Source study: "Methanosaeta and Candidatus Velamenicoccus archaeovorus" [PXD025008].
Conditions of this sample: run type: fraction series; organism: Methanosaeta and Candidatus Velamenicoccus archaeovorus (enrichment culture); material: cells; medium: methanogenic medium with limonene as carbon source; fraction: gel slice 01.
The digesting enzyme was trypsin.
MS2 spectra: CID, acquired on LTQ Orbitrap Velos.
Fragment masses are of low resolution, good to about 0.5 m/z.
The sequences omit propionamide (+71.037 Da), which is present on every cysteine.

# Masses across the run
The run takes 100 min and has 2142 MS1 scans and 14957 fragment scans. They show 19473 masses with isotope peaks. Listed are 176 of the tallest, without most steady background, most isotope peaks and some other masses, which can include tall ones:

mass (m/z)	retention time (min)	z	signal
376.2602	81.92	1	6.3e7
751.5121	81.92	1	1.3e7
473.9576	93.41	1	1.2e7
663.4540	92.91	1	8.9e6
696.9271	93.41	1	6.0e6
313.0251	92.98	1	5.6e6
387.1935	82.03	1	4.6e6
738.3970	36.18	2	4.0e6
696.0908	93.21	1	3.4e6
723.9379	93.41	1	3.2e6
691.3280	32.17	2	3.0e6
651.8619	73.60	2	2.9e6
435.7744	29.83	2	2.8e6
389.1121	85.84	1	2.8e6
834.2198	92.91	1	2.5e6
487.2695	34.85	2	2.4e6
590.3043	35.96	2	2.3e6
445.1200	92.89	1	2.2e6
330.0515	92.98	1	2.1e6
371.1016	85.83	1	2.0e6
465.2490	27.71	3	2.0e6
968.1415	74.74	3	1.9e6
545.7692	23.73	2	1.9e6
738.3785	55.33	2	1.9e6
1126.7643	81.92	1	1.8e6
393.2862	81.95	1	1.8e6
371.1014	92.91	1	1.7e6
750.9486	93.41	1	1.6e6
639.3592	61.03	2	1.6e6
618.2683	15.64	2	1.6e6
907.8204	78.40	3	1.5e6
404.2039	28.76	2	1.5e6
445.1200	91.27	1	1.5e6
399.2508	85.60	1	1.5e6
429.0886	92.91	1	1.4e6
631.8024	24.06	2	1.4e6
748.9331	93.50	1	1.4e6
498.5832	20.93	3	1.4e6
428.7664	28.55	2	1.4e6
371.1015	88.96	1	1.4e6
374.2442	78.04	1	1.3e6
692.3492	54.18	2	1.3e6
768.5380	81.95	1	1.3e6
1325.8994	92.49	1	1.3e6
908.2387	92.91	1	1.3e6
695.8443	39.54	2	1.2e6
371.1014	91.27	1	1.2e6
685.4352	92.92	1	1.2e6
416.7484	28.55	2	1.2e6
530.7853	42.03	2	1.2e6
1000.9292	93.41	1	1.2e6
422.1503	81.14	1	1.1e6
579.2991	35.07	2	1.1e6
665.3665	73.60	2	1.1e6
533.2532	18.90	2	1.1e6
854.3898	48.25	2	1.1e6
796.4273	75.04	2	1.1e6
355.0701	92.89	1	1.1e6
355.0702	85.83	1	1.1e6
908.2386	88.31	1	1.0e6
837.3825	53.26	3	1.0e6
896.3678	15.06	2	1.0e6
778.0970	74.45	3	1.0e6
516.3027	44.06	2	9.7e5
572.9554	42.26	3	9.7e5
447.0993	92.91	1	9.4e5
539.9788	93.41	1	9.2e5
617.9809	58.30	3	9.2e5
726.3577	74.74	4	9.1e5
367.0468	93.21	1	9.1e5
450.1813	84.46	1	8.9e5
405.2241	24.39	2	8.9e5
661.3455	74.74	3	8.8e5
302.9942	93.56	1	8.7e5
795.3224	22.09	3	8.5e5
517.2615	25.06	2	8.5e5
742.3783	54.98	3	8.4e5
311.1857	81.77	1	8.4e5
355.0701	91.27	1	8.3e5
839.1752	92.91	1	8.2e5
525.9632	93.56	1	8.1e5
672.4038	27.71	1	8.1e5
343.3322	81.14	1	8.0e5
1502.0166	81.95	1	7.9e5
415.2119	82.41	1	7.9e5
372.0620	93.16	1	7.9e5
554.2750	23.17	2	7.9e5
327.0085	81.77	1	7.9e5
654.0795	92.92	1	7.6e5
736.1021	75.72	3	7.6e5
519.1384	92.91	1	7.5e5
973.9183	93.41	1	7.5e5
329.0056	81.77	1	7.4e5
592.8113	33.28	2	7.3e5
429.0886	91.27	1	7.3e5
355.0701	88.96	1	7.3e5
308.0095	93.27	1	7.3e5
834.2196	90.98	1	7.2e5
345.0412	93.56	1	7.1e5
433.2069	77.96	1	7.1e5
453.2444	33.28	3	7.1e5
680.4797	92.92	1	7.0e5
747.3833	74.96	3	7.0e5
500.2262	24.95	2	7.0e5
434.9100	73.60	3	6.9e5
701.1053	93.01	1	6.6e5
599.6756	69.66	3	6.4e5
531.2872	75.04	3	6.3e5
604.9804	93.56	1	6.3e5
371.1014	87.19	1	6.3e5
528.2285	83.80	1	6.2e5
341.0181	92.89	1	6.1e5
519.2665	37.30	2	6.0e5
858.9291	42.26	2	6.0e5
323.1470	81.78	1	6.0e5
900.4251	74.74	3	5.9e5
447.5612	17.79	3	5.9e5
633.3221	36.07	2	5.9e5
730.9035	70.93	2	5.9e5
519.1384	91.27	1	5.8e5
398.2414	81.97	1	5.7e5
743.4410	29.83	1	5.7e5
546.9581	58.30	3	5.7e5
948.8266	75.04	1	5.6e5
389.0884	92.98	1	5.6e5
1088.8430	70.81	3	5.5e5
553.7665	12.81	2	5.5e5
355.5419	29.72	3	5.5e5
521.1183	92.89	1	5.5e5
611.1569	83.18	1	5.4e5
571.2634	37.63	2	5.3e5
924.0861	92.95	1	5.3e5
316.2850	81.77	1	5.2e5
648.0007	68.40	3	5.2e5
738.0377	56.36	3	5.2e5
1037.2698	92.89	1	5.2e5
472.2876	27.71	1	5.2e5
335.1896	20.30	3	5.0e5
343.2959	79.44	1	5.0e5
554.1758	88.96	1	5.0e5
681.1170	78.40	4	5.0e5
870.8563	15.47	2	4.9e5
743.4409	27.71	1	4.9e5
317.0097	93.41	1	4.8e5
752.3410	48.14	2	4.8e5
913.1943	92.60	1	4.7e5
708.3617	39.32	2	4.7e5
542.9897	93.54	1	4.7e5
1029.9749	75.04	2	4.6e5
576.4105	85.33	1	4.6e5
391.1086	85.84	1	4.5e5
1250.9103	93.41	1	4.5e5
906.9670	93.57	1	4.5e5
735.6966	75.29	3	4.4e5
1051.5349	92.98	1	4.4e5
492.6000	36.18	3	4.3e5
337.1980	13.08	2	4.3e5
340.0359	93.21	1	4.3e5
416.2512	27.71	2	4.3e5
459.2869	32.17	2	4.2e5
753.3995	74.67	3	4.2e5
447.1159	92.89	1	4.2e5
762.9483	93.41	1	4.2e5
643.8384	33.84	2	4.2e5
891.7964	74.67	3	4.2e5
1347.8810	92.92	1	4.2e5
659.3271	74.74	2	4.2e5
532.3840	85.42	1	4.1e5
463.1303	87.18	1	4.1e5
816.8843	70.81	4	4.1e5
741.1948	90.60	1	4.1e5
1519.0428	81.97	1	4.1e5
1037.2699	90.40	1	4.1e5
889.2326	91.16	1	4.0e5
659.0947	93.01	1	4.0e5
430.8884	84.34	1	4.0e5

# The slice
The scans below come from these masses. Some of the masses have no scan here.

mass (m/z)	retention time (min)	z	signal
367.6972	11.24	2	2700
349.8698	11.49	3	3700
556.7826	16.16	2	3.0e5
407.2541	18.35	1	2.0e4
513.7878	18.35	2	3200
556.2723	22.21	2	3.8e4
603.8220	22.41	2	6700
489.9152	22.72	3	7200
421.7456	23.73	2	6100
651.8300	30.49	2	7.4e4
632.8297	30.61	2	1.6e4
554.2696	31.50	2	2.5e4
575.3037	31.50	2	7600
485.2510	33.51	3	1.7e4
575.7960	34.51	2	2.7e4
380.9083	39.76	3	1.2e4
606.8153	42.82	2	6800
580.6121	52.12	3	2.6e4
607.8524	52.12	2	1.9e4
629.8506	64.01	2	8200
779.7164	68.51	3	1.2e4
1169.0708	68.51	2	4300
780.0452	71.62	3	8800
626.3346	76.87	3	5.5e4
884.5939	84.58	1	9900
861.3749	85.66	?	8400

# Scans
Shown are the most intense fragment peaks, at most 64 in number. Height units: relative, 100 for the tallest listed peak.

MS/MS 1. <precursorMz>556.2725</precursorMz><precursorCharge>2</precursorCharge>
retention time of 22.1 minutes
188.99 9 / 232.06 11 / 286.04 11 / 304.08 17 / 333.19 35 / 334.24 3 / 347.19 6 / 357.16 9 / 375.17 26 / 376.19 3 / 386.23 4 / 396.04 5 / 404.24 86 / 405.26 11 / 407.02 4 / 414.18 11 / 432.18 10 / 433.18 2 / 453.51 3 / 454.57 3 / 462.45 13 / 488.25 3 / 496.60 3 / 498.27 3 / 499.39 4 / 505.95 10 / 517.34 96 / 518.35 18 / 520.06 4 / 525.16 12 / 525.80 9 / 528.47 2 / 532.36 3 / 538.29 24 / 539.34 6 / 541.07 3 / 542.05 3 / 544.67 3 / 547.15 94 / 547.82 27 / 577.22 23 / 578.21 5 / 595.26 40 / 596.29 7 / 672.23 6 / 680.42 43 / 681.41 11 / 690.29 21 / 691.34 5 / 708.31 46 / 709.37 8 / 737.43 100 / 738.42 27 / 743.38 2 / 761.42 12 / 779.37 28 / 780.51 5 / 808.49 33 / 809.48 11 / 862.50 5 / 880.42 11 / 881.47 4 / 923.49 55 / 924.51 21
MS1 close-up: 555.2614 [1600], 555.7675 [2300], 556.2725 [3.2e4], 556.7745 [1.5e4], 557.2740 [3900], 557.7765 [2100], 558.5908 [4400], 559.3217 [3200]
Explained peaks: 232.06 (y2 +GR) | 333.19 (y3 +T) | 404.24 (y4 +A) | 517.34 (y5 +I) | 680.42 (y6 +Y) | 737.43 (y7 +G) | 808.49 (y8 +A) | 923.49 (y9 +D) | 462.45 (y9^2) | 505.95 (y10^2 +S) | 188.99 (b2 +TS) | 304.08 (b3 +D) | 375.17 (b4 +A) | 432.18 (b5 +G) | 595.26 (b6 +Y) | 708.31 (b7 +I) | 779.37 (b8 +A) | 880.42 (b9 +T) | 386.23 (y4-18) | 499.39 (y5-18) | 286.04 (b3-18) | 357.16 (b4-18) | 414.18 (b5-18) | 577.22 (b6-18) | 690.29 (b7-18) | 761.42 (b8-18) | 862.50 (b9-18) | 347.19 (a4) | 547.15 (parent-18^2) | 376.19 (b4 iso1) | 405.26 (y4 iso1) | 433.18 (b5 iso1) | 518.35 (y5 iso1) | 578.21 (b6-18 iso1) | 596.29 (b6 iso1) | 681.41 (y6 iso1) | 691.34 (b7-18 iso1) | 709.37 (b7 iso1) | 738.42 (y7 iso1) | 780.51 (b8 iso1) | 809.48 (y8 iso1) | 881.47 (b9 iso1) | 924.51 (y9 iso1)
Proposed peptide: TSDAGYIATGR, probability 99%

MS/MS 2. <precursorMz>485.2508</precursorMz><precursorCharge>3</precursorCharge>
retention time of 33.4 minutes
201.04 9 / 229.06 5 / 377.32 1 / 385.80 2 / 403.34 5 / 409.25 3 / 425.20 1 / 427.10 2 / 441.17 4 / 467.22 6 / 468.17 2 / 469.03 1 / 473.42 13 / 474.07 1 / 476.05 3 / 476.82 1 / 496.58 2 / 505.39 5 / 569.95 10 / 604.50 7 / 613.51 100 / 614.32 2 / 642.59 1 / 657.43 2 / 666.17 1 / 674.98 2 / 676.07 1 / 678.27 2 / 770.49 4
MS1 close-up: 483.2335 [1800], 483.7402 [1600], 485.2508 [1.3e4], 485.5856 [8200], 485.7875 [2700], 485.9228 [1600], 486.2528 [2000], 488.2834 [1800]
Explained peaks: 505.39 (y8^2) | 569.95 (y9^2 +E) | 613.51 (y10^2 +S) | 229.06 (b2 +DL) | 604.50 (y10-18^2) | 427.10 (b4-18) | 201.04 (a2)
Proposed peptide: DLSEQQLSHQLR, probability 90%

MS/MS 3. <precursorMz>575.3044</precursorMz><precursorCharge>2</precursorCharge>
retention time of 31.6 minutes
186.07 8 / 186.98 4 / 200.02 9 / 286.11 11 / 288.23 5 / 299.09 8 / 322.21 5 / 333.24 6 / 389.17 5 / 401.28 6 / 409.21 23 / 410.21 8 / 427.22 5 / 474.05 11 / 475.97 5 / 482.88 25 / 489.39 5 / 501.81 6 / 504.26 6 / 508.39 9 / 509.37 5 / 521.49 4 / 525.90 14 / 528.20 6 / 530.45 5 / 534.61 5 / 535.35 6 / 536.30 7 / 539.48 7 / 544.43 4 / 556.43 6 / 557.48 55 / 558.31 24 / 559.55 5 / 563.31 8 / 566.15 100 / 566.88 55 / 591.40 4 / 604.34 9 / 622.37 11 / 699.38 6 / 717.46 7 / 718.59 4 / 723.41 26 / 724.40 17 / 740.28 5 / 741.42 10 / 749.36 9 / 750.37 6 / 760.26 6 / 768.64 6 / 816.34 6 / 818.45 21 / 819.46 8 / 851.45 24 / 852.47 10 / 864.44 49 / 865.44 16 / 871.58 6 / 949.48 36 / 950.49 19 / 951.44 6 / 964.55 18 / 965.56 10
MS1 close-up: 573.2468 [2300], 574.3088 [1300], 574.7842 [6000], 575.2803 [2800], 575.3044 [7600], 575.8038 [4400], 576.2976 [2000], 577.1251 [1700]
Explained peaks: 322.21 (y2 +FR) | 508.39 (y4 +VS) | 622.37 (y5 +N) | 723.41 (y6 +T) | 851.45 (y7 +Q) | 964.55 (y8 +L) | 482.88 (y8^2) | 186.07 (b2 +GQ) | 299.09 (b3 +L) | 427.22 (b4 +Q) | 528.20 (b5 +T) | 741.42 (b7 +NV) | 604.34 (y5-18) | 409.21 (y3 or b4-18) | 566.15 (parent-18^2) | 852.47 (y7 iso1) | 965.56 (y8 iso1)
Proposed peptide: GQLQTNVSFR, probability 99%

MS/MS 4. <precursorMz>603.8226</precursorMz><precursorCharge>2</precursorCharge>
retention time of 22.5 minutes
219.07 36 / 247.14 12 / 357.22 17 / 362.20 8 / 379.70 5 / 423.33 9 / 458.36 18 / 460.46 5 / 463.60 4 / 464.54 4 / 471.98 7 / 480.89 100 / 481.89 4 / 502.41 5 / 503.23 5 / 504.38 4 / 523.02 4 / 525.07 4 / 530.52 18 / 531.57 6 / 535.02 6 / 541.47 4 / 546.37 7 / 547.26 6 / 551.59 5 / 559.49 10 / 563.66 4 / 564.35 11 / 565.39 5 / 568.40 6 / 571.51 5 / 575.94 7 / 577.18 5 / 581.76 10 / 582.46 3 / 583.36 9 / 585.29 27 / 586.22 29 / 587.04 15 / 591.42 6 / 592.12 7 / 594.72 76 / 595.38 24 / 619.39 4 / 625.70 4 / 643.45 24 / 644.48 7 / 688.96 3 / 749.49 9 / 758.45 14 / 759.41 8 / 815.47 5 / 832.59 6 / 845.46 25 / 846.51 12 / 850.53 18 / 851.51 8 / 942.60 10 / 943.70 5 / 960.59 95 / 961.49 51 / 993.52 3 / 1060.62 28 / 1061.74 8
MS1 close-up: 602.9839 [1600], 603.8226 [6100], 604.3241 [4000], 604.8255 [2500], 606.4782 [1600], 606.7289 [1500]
Explained peaks: 357.22 (y3 +PLK) | 458.36 (y4 +T) | 586.22 (y5 +K) | 643.45 (y6 +G) | 758.45 (y7 +D) | 845.46 (y8 +S) | 423.33 (y8^2) | 960.59 (y9 +D) | 480.89 (y9^2) | 530.52 (y10^2 +V) | 247.14 (b2 +FV) | 362.20 (b3 +D) | 564.35 (b5 +SD) | 749.49 (b7 +GK) | 850.53 (b8 +T) | 1060.62 (b10 +PL) | 568.40 (y5-18) | 942.60 (y9-18) | 546.37 (b5-18) | 219.07 (a2) | 594.72 (parent-18^2) | 565.39 (b5 iso1) | 587.04 (y5 iso1) | 644.48 (y6 iso1) | 759.41 (y7 iso1) | 846.51 (y8 iso1) | 851.51 (b8 iso1) | 943.70 (y9-18 iso1) | 961.49 (y9 iso1) | 1061.74 (b10 iso1)
Proposed peptide: FVDSDGKTPLK, probability 99%

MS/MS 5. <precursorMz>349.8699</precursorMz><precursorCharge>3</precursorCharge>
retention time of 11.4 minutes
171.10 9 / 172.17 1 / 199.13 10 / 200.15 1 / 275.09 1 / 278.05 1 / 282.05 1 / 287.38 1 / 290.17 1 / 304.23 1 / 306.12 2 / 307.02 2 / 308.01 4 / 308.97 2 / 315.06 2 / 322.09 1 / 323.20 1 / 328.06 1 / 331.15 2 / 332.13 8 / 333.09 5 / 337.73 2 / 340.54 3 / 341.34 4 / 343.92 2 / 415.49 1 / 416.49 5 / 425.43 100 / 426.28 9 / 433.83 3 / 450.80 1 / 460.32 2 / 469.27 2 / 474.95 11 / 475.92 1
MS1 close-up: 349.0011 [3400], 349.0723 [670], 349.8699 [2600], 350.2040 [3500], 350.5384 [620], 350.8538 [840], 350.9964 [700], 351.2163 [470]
Explained peaks: none
Proposed peptide: no peptide assigned

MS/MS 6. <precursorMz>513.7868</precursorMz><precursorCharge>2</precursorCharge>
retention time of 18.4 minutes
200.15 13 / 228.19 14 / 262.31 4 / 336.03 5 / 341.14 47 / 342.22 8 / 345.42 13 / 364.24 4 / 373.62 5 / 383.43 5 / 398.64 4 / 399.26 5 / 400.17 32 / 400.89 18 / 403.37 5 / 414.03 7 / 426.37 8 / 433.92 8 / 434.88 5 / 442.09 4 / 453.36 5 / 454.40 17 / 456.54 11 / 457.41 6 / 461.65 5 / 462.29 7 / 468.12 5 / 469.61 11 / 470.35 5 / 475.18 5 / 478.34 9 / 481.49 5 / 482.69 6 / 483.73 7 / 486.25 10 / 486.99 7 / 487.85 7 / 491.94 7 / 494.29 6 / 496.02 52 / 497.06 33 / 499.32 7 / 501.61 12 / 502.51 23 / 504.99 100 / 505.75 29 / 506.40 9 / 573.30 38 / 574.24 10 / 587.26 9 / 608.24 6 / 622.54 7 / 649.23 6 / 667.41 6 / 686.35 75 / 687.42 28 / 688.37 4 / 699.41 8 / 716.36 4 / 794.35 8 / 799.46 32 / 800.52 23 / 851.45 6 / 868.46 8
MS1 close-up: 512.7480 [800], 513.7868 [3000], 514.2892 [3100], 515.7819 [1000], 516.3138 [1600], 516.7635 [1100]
Explained peaks: 262.31 (y2 +SR) | 399.26 (y3 +H) | 486.25 (y4 +S) | 573.30 (y5 +S) | 686.35 (y6 +L) | 799.46 (y7 +I) | 400.17 (y7^2) | 228.19 (b2 +NL) | 341.14 (b3 +I) | 454.40 (b4 +L) | 200.15 (a2) | 504.99 (parent-18^2) | 574.24 (y5 iso1) | 687.42 (y6 iso1)
Proposed peptide: NLILSSHSR, probability 99%

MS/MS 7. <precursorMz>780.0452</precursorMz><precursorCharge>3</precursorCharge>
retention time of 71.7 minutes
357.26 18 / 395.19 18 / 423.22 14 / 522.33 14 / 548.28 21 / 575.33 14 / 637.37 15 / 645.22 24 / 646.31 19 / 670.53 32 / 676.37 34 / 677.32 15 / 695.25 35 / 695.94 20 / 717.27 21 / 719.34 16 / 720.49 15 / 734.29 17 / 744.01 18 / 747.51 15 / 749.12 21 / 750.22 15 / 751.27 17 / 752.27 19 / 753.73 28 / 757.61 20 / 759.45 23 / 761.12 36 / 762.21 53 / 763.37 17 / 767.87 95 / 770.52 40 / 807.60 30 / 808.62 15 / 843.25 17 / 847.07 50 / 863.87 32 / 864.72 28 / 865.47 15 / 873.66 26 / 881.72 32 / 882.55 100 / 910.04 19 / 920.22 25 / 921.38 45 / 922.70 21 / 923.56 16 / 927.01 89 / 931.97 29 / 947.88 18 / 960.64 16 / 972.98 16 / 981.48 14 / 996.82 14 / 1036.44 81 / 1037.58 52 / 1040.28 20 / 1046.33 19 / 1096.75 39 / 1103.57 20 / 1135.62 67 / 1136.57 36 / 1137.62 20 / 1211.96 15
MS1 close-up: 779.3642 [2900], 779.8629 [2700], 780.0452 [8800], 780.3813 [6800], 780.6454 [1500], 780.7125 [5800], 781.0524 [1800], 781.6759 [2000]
Explained peaks: 759.45 (y7) | 1103.57 (y11) | 645.22 (y12^2 +W) | 717.27 (y14^2 +GS) | 767.87 (y15^2 +T) | 847.07 (y17^2 +GT) | 882.55 (y18^2 +A) | 931.97 (y19^2 +V) | 981.48 (y20^2 +V) | 575.33 (b6) | 927.01 (b20^2) | 1040.28 (b22^2 +LL) | 1096.75 (b23^2 +I)
Proposed peptide: DGGFVVAGTTGSWGN(deam)GDSDALLIK, probability 80%; something unlisted, probability 20%

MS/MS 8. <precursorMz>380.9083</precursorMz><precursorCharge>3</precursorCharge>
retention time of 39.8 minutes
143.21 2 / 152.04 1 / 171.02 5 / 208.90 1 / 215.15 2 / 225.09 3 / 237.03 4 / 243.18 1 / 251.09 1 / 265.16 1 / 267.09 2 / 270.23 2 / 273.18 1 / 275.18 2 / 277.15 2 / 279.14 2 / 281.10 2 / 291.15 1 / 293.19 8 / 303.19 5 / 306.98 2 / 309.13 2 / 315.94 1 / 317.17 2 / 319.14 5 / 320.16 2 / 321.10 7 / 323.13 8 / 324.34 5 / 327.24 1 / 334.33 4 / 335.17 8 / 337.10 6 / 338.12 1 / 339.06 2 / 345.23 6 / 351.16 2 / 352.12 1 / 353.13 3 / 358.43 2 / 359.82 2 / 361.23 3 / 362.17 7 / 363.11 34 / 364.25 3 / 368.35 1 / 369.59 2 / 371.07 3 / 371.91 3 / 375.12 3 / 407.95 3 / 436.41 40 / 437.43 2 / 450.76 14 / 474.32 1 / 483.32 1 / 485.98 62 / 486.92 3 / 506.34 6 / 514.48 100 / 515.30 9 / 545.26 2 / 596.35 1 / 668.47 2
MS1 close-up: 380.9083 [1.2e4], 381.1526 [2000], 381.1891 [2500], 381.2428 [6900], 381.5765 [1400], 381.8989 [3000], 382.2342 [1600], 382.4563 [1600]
Explained peaks: 303.19 (y2 +KR) | 407.95 (y7^2) | 436.41 (y8^2 +G) | 485.98 (y9^2 +V) | 514.48 (y10^2 +G) | 171.02 (b2 +LG)
Proposed peptide: LGVGLAIVDKR, probability 99%

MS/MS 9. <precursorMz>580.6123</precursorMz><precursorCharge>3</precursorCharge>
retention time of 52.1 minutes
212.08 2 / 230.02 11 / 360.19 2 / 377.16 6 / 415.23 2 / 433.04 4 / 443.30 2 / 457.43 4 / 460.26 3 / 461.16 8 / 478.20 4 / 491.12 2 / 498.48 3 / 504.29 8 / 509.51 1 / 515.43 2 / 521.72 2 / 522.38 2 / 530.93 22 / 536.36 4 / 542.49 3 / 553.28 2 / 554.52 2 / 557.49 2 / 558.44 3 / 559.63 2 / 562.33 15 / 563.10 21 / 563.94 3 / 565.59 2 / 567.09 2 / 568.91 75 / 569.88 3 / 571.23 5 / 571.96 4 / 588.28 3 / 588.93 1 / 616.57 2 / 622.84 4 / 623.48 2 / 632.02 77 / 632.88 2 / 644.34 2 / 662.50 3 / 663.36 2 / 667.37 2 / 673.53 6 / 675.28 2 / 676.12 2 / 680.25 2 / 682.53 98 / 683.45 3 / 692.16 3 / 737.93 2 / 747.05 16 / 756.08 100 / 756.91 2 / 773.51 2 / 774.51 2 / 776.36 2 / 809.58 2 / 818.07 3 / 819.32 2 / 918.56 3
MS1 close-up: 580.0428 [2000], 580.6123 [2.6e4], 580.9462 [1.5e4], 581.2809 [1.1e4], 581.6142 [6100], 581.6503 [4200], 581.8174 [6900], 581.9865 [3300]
Explained peaks: 562.33 (y6) | 776.36 (y8 +TI) | 457.43 (y9^2 +H) | 530.93 (y10^2 +F) | 588.28 (y11^2 +D) | 632.02 (y12^2 +S) | 682.53 (y13^2 +T) | 756.08 (y14^2 +F) | 504.29 (y14^3) | 230.02 (b2 +DN) | 377.16 (b3 +F) | 478.20 (b4 +T) | 747.05 (y14-18^2) | 212.08 (b2-18) | 460.26 (b4-18) | 461.16 (b4-17)
Proposed peptide: DNFTSDFHTIATGVSK, probability 99%

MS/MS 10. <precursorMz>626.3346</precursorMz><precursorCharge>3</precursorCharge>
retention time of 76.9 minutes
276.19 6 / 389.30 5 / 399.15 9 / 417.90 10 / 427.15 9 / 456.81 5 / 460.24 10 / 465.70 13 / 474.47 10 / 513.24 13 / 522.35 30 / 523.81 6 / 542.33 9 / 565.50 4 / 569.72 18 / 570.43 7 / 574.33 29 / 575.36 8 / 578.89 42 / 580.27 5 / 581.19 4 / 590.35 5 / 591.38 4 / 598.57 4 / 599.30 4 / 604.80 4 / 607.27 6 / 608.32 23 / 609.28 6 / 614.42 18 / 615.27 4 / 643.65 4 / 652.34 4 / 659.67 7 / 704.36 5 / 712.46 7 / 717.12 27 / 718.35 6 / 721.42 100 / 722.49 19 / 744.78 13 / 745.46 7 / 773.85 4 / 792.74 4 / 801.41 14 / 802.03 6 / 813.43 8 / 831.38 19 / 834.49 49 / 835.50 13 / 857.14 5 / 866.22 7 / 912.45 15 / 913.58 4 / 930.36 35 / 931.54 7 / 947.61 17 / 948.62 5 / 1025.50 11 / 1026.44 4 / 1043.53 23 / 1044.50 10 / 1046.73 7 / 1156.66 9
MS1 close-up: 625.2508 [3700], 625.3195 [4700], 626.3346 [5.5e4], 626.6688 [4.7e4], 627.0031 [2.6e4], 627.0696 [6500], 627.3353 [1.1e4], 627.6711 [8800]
Explained peaks: 276.19 (y2 +EK) | 389.30 (y3 +I) | 460.24 (y4 +A) | 574.33 (y5 +N) | 721.42 (y6 +F) | 834.49 (y7 +I) | 417.90 (y7^2) | 947.61 (y8 +L) | 474.47 (y8^2) | 1046.73 (y9 +V) | 523.81 (y9^2) | 580.27 (y10^2 +I) | 717.12 (y13^2 +DSA) | 831.38 (b8) | 930.36 (b9 +V) | 465.70 (b9^2) | 1043.53 (b10 +L) | 522.35 (b10^2) | 1156.66 (b11 +I) | 578.89 (b11^2) | 652.34 (b12^2 +F) | 744.78 (b14^2 +NA) | 801.41 (b15^2 +I) | 704.36 (y6-17) | 427.15 (b4-18) | 912.45 (b9-18) | 456.81 (b9-18^2) | 1025.50 (b10-18) | 513.24 (b10-18^2) | 569.72 (b11-18^2) | 575.36 (y5 iso1) | 722.49 (y6 iso1) | 835.50 (y7 iso1) | 913.58 (b9-18 iso1) | 931.54 (b9 iso1) | 948.62 (y8 iso1) | 1026.44 (b10-18 iso1) | 1044.50 (b10 iso1)
Proposed peptide: ESDLDSAIVLIFNAIEK, probability 99%

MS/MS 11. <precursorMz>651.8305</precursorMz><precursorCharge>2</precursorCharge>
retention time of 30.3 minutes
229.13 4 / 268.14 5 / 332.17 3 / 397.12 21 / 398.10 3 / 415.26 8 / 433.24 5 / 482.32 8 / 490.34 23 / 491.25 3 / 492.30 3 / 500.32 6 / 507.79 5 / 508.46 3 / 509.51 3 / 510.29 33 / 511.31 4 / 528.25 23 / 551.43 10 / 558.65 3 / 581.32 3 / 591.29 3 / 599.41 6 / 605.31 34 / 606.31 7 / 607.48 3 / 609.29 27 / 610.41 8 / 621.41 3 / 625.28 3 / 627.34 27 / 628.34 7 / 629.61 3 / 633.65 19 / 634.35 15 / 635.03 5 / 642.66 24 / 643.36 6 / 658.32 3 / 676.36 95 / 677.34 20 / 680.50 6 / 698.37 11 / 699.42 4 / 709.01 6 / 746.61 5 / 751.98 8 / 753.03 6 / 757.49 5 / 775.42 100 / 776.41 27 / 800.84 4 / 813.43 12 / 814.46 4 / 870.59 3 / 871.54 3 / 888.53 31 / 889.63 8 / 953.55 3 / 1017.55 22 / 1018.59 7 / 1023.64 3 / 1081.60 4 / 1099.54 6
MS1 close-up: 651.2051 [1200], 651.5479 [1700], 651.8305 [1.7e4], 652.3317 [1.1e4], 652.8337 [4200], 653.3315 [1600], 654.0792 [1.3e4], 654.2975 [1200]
Explained peaks: 332.17 (y3 +QGK) | 433.24 (y4 +T) | 490.34 (y5 +G) | 605.31 (y6 +D) | 676.36 (y7 +A) | 775.42 (y8 +V) | 888.53 (y9 +I) | 1017.55 (y10 +E) | 528.25 (b5) | 627.34 (b6 +V) | 698.37 (b7 +A) | 813.43 (b8 +D) | 1099.54 (b11 +GTQ) | 658.32 (y7-18) | 757.49 (y8-18) | 268.14 (b3-18) | 397.12 (b4-18) | 510.29 (b5-18) | 609.29 (b6-18) | 953.55 (b10-18) | 1081.60 (b11-18) | 500.32 (a5) | 599.41 (a6) | 415.26 (b4 or y4-18) | 642.66 (parent-18^2) | 398.10 (b4-18 iso1) | 491.25 (y5 iso1) | 606.31 (y6 iso1) | 610.41 (b6-18 iso1) | 628.34 (b6 iso1) | 677.34 (y7 iso1) | 699.42 (b7 iso1) | 776.41 (y8 iso1) | 814.46 (b8 iso1) | 889.63 (y9 iso1) | 1018.59 (y10 iso1)
Proposed peptide: EGVEIVADGTQGK, probability 99%

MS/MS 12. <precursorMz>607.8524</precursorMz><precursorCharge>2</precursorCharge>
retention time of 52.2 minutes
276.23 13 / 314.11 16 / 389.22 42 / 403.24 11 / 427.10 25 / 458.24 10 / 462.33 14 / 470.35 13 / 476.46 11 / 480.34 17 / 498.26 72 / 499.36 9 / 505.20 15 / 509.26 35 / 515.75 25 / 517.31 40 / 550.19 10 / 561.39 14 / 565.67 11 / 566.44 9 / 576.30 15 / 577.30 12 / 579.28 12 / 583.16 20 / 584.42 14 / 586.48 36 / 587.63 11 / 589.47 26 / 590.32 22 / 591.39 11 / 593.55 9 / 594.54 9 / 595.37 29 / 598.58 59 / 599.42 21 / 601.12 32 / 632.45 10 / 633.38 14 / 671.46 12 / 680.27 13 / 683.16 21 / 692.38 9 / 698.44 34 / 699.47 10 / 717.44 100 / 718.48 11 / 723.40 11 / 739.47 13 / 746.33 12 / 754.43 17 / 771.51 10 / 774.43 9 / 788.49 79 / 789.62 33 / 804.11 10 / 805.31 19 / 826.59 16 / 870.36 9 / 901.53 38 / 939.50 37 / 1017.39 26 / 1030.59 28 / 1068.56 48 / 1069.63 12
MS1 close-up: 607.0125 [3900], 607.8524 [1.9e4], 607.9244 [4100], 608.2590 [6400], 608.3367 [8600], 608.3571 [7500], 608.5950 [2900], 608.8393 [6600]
Explained peaks: 276.23 (y2 +EK) | 389.22 (y3 +I) | 517.31 (y4 +Q) | 717.44 (y6 +LS) | 788.49 (y7 +A) | 901.53 (y8 +L) | 1030.59 (y9 +E) | 515.75 (y9^2) | 314.11 (b3 +ALE) | 498.26 (b5 +LA) | 698.44 (b7 +LS) | 826.59 (b8 +Q) | 939.50 (b9 +I) | 1068.56 (b10 +E) | 480.34 (b5-18) | 598.58 (parent-18^2) | 499.36 (b5 iso1) | 699.47 (b7 iso1) | 718.48 (y6 iso1) | 789.62 (y7 iso1) | 1069.63 (b10 iso1)
Proposed peptide: ALELALSQIEK, probability 99%

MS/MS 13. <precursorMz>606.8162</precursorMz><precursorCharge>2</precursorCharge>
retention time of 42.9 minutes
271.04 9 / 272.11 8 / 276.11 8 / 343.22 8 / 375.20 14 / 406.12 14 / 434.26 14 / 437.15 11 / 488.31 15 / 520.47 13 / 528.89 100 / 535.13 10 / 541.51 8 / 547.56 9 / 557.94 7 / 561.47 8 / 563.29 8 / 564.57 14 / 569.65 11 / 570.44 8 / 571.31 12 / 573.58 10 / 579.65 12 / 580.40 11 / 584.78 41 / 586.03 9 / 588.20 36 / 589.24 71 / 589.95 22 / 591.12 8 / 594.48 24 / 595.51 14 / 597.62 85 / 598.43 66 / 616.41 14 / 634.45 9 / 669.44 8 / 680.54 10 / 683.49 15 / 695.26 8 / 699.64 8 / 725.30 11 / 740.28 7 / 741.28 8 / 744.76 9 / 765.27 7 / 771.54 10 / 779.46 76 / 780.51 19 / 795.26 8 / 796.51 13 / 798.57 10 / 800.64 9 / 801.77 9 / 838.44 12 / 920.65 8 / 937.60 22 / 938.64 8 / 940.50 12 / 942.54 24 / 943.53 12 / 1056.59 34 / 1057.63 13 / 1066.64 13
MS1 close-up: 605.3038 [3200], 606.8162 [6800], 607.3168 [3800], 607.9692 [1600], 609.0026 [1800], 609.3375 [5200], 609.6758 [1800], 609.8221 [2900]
Explained peaks: 276.11 (y2 +EK) | 375.20 (y3 +V) | 488.31 (y4 +L) | 616.41 (y5 +Q) | 779.46 (y6 +Y) | 942.54 (y7 +Y) | 1056.59 (y8 +N) | 528.89 (y8^2) | 271.04 (b3 +GVN) | 434.26 (b4 +Y) | 725.30 (b6 +YQ) | 838.44 (b7 +L) | 937.60 (b8 +V) | 1066.64 (b9 +E) | 597.62 (parent-18^2) | 780.51 (y6 iso1) | 938.64 (b8 iso1) | 943.53 (y7 iso1) | 1057.63 (y8 iso1)
Proposed peptide: GVNYYQLVEK, probability 99%

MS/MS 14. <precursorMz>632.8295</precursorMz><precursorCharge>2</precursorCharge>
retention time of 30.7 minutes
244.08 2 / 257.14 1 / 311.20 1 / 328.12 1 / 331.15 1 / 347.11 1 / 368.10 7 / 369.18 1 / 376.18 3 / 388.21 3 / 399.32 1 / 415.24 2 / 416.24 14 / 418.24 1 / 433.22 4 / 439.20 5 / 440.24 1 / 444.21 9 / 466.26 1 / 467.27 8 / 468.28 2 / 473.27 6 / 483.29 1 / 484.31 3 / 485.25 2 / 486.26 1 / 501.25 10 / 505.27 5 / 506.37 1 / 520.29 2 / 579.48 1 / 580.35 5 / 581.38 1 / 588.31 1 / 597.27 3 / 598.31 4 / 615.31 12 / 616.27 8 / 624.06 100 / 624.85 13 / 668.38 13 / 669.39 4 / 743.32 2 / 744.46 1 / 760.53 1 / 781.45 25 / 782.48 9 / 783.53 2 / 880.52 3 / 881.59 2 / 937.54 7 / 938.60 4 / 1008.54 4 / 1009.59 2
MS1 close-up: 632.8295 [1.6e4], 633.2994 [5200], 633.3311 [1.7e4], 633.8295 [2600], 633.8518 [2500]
Explained peaks: 505.27 (y5) | 668.38 (y6 +Y) | 781.45 (y7 +I) | 880.52 (y8 +V) | 937.54 (y9 +G) | 1008.54 (y10 +A) | 484.31 (b6) | 597.27 (b7 +I) | 368.10 (b5-17) | 467.27 (b6-17) | 580.35 (b7-17) | 624.06 (parent-18^2) | 369.18 (b5-17 iso1) | 468.28 (b6-17 iso1) | 506.37 (y5 iso1) | 581.38 (b7-17 iso1) | 669.39 (y6 iso1) | 782.48 (y7 iso1) | 881.59 (y8 iso1) | 938.60 (y9 iso1) | 1009.59 (y10 iso1)
Proposed peptide: QGAAGVIYSAAEK, probability 99%

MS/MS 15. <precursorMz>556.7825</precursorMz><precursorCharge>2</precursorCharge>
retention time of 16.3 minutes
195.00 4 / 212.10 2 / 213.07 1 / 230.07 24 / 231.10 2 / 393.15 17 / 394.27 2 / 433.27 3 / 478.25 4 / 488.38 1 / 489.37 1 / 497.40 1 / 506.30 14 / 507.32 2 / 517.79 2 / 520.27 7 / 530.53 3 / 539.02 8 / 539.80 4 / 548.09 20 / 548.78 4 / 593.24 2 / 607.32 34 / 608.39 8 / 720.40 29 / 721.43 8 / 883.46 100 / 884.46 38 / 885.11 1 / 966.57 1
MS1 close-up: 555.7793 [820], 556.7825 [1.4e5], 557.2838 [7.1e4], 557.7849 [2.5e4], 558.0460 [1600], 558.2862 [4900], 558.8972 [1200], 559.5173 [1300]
Explained peaks: none
Proposed peptide: no peptide assigned

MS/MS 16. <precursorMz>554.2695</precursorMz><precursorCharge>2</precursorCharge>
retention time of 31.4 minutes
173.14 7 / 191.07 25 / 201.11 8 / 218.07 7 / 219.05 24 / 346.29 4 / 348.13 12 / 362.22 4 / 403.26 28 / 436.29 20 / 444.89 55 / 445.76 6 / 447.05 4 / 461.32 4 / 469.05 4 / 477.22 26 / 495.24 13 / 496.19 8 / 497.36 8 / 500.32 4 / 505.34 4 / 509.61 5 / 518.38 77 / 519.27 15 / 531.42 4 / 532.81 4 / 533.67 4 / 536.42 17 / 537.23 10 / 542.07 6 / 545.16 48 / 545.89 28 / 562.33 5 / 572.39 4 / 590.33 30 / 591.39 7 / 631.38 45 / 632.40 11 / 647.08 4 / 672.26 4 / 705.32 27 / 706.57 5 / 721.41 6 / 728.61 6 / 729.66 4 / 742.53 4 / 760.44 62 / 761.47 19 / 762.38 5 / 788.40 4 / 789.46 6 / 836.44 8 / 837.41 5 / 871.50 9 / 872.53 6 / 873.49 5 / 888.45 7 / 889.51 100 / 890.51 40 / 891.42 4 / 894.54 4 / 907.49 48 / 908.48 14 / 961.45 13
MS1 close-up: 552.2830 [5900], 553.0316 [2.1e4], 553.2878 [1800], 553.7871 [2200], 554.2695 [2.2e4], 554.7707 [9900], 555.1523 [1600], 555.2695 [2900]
Explained peaks: 218.07 (y2 +AK) | 346.29 (y3 +Q) | 403.26 (y4 +G) | 518.38 (y5 +D) | 631.38 (y6 +L) | 760.44 (y7 +E) | 889.51 (y8 +E) | 219.05 (b2 +AF) | 348.13 (b3 +E) | 477.22 (b4 +E) | 590.33 (b5 +L) | 705.32 (b6 +D) | 762.38 (b7 +G) | 961.45 (b9 +QA) | 500.32 (y5-18) | 871.50 (y8-18) | 436.29 (y8-18^2) | 572.39 (b5-18) | 191.07 (a2) | 562.33 (a5) | 545.16 (parent-18^2) | 519.27 (y5 iso1) | 591.39 (b5 iso1) | 632.40 (y6 iso1) | 761.47 (y7 iso1)
Proposed peptide: AFEELDGQAK, probability 99%

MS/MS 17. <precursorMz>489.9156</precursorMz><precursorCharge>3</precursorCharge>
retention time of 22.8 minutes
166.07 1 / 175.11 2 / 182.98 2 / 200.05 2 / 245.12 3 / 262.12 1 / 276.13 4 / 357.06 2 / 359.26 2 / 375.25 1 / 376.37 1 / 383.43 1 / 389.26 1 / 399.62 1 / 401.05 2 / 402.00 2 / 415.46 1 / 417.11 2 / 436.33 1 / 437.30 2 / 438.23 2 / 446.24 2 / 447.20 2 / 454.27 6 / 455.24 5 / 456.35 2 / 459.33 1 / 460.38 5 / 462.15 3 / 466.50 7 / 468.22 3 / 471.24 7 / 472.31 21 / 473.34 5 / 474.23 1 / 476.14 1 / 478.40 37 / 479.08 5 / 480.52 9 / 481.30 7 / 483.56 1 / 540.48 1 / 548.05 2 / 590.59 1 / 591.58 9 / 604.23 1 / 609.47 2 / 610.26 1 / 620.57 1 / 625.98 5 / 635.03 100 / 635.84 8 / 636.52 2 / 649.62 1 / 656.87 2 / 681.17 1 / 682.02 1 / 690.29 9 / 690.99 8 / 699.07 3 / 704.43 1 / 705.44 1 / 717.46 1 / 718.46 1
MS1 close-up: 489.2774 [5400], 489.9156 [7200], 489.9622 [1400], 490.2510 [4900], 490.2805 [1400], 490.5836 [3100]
Explained peaks: 276.13 (y2 +EK) | 591.58 (y10^2) | 635.03 (y11^2 +S) | 699.07 (y12^2 +Q) | 200.05 (b2 +AQ) | 182.98 (b2-17) | 690.29 (y12-17^2 or y12-18^2)
Proposed peptide: AQSSYVKDAEIEK, probability 99%

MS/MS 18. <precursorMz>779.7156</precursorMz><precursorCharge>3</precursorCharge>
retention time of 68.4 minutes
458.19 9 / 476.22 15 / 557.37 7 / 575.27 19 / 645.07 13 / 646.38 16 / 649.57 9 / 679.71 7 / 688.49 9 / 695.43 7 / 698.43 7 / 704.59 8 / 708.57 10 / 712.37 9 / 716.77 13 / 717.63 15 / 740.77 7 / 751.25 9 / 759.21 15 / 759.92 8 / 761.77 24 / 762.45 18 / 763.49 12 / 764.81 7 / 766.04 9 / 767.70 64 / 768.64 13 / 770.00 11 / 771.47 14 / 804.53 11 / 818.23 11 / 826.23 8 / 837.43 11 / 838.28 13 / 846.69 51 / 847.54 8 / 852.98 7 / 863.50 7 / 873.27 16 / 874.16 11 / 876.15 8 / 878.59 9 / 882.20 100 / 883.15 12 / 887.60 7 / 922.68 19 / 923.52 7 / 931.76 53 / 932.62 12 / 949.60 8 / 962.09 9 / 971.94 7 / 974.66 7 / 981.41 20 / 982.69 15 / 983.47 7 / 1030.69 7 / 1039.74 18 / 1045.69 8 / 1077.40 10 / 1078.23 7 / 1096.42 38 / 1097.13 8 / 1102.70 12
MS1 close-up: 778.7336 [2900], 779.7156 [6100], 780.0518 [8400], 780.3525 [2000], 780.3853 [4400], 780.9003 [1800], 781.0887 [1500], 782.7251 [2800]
Explained peaks: 1102.70 (y11) | 645.07 (y12^2 +W) | 688.49 (y13^2 +S) | 767.70 (y15^2 +TG) | 818.23 (y16^2 +T) | 846.69 (y17^2 +G) | 882.20 (y18^2 +A) | 981.41 (y20^2 +VV) | 476.22 (b5) | 575.27 (b6 +V) | 646.38 (b7 +A) | 804.53 (b9 +GT) | 1039.74 (b22^2) | 1096.42 (b23^2 +I) | 458.19 (b5-18) | 887.60 (b10-18) | 1030.69 (b22-18^2) | 931.76 (y19^2 or y9)
Proposed peptide: DGGFVVAGTTGSWGNGDSDALLIK, probability 99%

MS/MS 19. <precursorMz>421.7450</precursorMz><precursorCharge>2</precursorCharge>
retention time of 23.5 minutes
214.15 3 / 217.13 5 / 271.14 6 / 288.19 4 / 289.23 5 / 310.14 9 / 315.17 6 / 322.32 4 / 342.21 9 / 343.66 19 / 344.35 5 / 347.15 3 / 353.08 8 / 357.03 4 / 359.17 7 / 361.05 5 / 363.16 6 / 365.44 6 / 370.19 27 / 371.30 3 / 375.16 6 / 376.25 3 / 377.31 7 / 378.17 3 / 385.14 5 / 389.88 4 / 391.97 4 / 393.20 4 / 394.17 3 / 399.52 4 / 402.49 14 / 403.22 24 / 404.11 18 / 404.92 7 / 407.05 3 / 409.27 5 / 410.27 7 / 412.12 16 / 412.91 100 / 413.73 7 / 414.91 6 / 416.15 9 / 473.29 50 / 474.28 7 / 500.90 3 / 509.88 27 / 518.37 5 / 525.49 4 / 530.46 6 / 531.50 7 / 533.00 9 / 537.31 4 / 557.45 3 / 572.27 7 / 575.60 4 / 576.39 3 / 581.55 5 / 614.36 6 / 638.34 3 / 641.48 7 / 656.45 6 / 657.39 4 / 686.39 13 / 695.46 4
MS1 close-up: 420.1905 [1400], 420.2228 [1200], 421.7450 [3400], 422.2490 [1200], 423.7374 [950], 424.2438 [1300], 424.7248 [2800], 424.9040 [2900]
Explained peaks: 288.19 (y2 +LR) | 359.17 (y3 +A) | 416.15 (y4 +G) | 473.29 (y5 +G) | 572.27 (y6 +V) | 686.39 (y7 +N) | 343.66 (y7^2) | 370.19 (b4) | 353.08 (b4-17) | 409.27 (b5-18) | 537.31 (b7-18) | 342.21 (y3-17 or a4) | 412.91 (parent-18^2) | 371.30 (b4 iso1) | 474.28 (y5 iso1)
Proposed peptide: GVNVGGALR, probability 98%

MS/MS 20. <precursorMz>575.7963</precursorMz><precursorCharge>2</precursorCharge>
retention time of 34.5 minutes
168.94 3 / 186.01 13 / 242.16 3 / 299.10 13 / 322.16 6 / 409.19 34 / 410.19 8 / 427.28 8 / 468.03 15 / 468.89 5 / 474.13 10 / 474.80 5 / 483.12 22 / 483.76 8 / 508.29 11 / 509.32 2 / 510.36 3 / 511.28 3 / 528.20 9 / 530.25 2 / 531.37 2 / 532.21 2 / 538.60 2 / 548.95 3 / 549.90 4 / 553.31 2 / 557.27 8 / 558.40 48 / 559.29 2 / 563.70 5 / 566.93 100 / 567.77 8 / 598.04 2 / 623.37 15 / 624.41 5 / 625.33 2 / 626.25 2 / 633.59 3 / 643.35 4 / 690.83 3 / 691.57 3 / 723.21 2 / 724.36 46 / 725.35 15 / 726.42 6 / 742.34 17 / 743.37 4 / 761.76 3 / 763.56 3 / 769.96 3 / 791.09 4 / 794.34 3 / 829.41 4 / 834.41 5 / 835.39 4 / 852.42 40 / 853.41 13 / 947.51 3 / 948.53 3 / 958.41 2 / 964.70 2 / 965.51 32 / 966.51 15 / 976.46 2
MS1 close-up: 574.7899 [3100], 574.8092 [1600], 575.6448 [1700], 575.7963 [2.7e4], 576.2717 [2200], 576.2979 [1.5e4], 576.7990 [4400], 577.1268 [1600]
Compared with scan 3, this peptide measures about 0.98 Da heavier. Recurring here: scan 3's b2, b3, b4, b5, y2, y4 and y8^2.
Explained peaks: 322.16 (y2 +FR) | 409.19 (y3 +S) | 508.29 (y4 +V) | 623.37 (y5 +N(deam)) | 724.36 (y6 +T) | 852.42 (y7 +Q) | 965.51 (y8 +L) | 483.12 (y8^2) | 186.01 (b2 +GQ) | 299.10 (b3 +L) | 427.28 (b4 +Q) | 528.20 (b5 +T) | 643.35 (b6 +N(deam)) | 742.34 (b7 +V) | 829.41 (b8 +S) | 976.46 (b9 +F) | 834.41 (y7-18) | 947.51 (y8-18) | 511.28 (b5-17) | 958.41 (b9-18) | 566.93 (parent-18^2) | 509.32 (y4 iso1) | 624.41 (y5 iso1) | 743.37 (b7 iso1) | 853.41 (y7 iso1) | 966.51 (y8 iso1)
Proposed peptide: GQLQTN(deam)VSFR, probability 99%

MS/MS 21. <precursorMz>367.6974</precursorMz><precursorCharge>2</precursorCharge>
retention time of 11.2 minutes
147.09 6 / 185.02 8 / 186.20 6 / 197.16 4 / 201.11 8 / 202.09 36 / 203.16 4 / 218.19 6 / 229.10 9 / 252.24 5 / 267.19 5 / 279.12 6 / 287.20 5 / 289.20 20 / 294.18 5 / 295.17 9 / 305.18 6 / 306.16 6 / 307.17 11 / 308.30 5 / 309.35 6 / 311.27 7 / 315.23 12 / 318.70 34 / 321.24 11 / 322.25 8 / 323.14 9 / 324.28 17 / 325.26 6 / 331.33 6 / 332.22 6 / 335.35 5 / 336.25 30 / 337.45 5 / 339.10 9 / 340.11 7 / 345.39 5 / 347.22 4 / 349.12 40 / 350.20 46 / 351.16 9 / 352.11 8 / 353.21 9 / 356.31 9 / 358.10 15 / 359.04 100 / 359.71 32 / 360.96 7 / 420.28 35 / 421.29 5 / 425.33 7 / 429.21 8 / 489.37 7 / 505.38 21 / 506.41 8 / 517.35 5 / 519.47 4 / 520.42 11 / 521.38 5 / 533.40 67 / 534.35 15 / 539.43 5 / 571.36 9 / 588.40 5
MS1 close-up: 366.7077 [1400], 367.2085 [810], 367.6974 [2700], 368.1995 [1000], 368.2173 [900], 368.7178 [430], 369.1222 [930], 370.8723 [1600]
Explained peaks: 147.09 (y1 +K) | 218.19 (y2 +A) | 289.20 (y3 +A) | 420.28 (y4 +M) | 533.40 (y5 +I) | 324.28 (y6^2 +N) | 202.09 (b2 +SN) | 315.23 (b3 +I) | 517.35 (b5 +MA) | 588.40 (b6 +A) | 185.02 (b2-17) | 429.21 (b4-17) | 571.36 (b6-17) | 287.20 (a3) | 359.04 (parent-18^2) | 421.29 (y4 iso1) | 534.35 (y5 iso1)
Proposed peptide: SNIMAAK, probability 99%

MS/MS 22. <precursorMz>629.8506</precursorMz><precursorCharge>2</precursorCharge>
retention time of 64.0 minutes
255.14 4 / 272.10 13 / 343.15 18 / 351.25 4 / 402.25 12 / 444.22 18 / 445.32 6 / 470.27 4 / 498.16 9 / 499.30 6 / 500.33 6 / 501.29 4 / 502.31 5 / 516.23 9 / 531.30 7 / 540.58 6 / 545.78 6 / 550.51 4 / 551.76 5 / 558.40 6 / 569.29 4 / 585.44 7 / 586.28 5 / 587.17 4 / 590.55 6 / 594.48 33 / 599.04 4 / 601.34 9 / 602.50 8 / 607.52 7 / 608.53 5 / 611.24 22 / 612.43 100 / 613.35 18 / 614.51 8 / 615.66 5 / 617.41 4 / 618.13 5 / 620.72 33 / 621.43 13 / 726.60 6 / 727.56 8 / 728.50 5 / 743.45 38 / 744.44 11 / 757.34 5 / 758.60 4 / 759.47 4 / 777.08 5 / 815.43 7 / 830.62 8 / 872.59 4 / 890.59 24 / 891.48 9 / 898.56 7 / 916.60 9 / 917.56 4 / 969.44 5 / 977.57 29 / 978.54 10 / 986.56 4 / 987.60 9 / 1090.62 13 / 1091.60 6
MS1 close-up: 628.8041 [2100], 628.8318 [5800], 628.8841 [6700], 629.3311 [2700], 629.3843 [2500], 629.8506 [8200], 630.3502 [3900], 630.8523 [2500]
Explained peaks: 272.10 (y2 +PR) | 343.15 (y3 +A) | 444.22 (y4 +T) | 743.45 (y6 +IW) | 890.59 (y7 +F) | 977.57 (y8 +S) | 1090.62 (y9 +L) | 594.48 (y10^2 +P) | 516.23 (b5) | 815.43 (b7 +IW) | 916.60 (b8 +T) | 987.60 (b9 +A) | 255.14 (y2-17) | 872.59 (y7-18) | 351.25 (b4-18) | 498.16 (b5-18) | 611.24 (b6-18) | 898.56 (b8-18) | 969.44 (b9-18) | 601.34 (a6) | 620.72 (parent-18^2) | 445.32 (y4 iso1) | 744.44 (y6 iso1) | 891.48 (y7 iso1) | 917.56 (b8 iso1) | 978.54 (y8 iso1) | 1091.60 (y9 iso1)
Proposed peptide: APLSFIWTAPR, probability 99%

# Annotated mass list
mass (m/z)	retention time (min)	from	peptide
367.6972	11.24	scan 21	SNIMAAK
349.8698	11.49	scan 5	unassigned
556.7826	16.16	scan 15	unassigned
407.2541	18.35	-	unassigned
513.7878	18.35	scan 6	NLILSSHSR
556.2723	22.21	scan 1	TSDAGYIATGR
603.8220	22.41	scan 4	FVDSDGKTPLK
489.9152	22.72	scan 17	AQSSYVKDAEIEK
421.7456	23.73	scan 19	GVNVGGALR
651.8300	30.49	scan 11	EGVEIVADGTQGK
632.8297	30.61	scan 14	QGAAGVIYSAAEK
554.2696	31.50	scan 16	AFEELDGQAK
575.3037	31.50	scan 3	GQLQTNVSFR
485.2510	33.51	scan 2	DLSEQQLSHQLR
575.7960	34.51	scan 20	GQLQTN(deam)VSFR
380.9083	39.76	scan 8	LGVGLAIVDKR
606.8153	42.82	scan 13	GVNYYQLVEK
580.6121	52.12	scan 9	DNFTSDFHTIATGVSK
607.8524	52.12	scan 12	ALELALSQIEK
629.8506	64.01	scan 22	APLSFIWTAPR
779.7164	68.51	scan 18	DGGFVVAGTTGSWGNGDSDALLIK
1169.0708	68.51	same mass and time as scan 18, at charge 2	DGGFVVAGTTGSWGNGDSDALLIK
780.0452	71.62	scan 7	DGGFVVAGTTGSWGN(deam)GDSDALLIK (uncertain)
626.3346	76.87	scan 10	ESDLDSAIVLIFNAIEK
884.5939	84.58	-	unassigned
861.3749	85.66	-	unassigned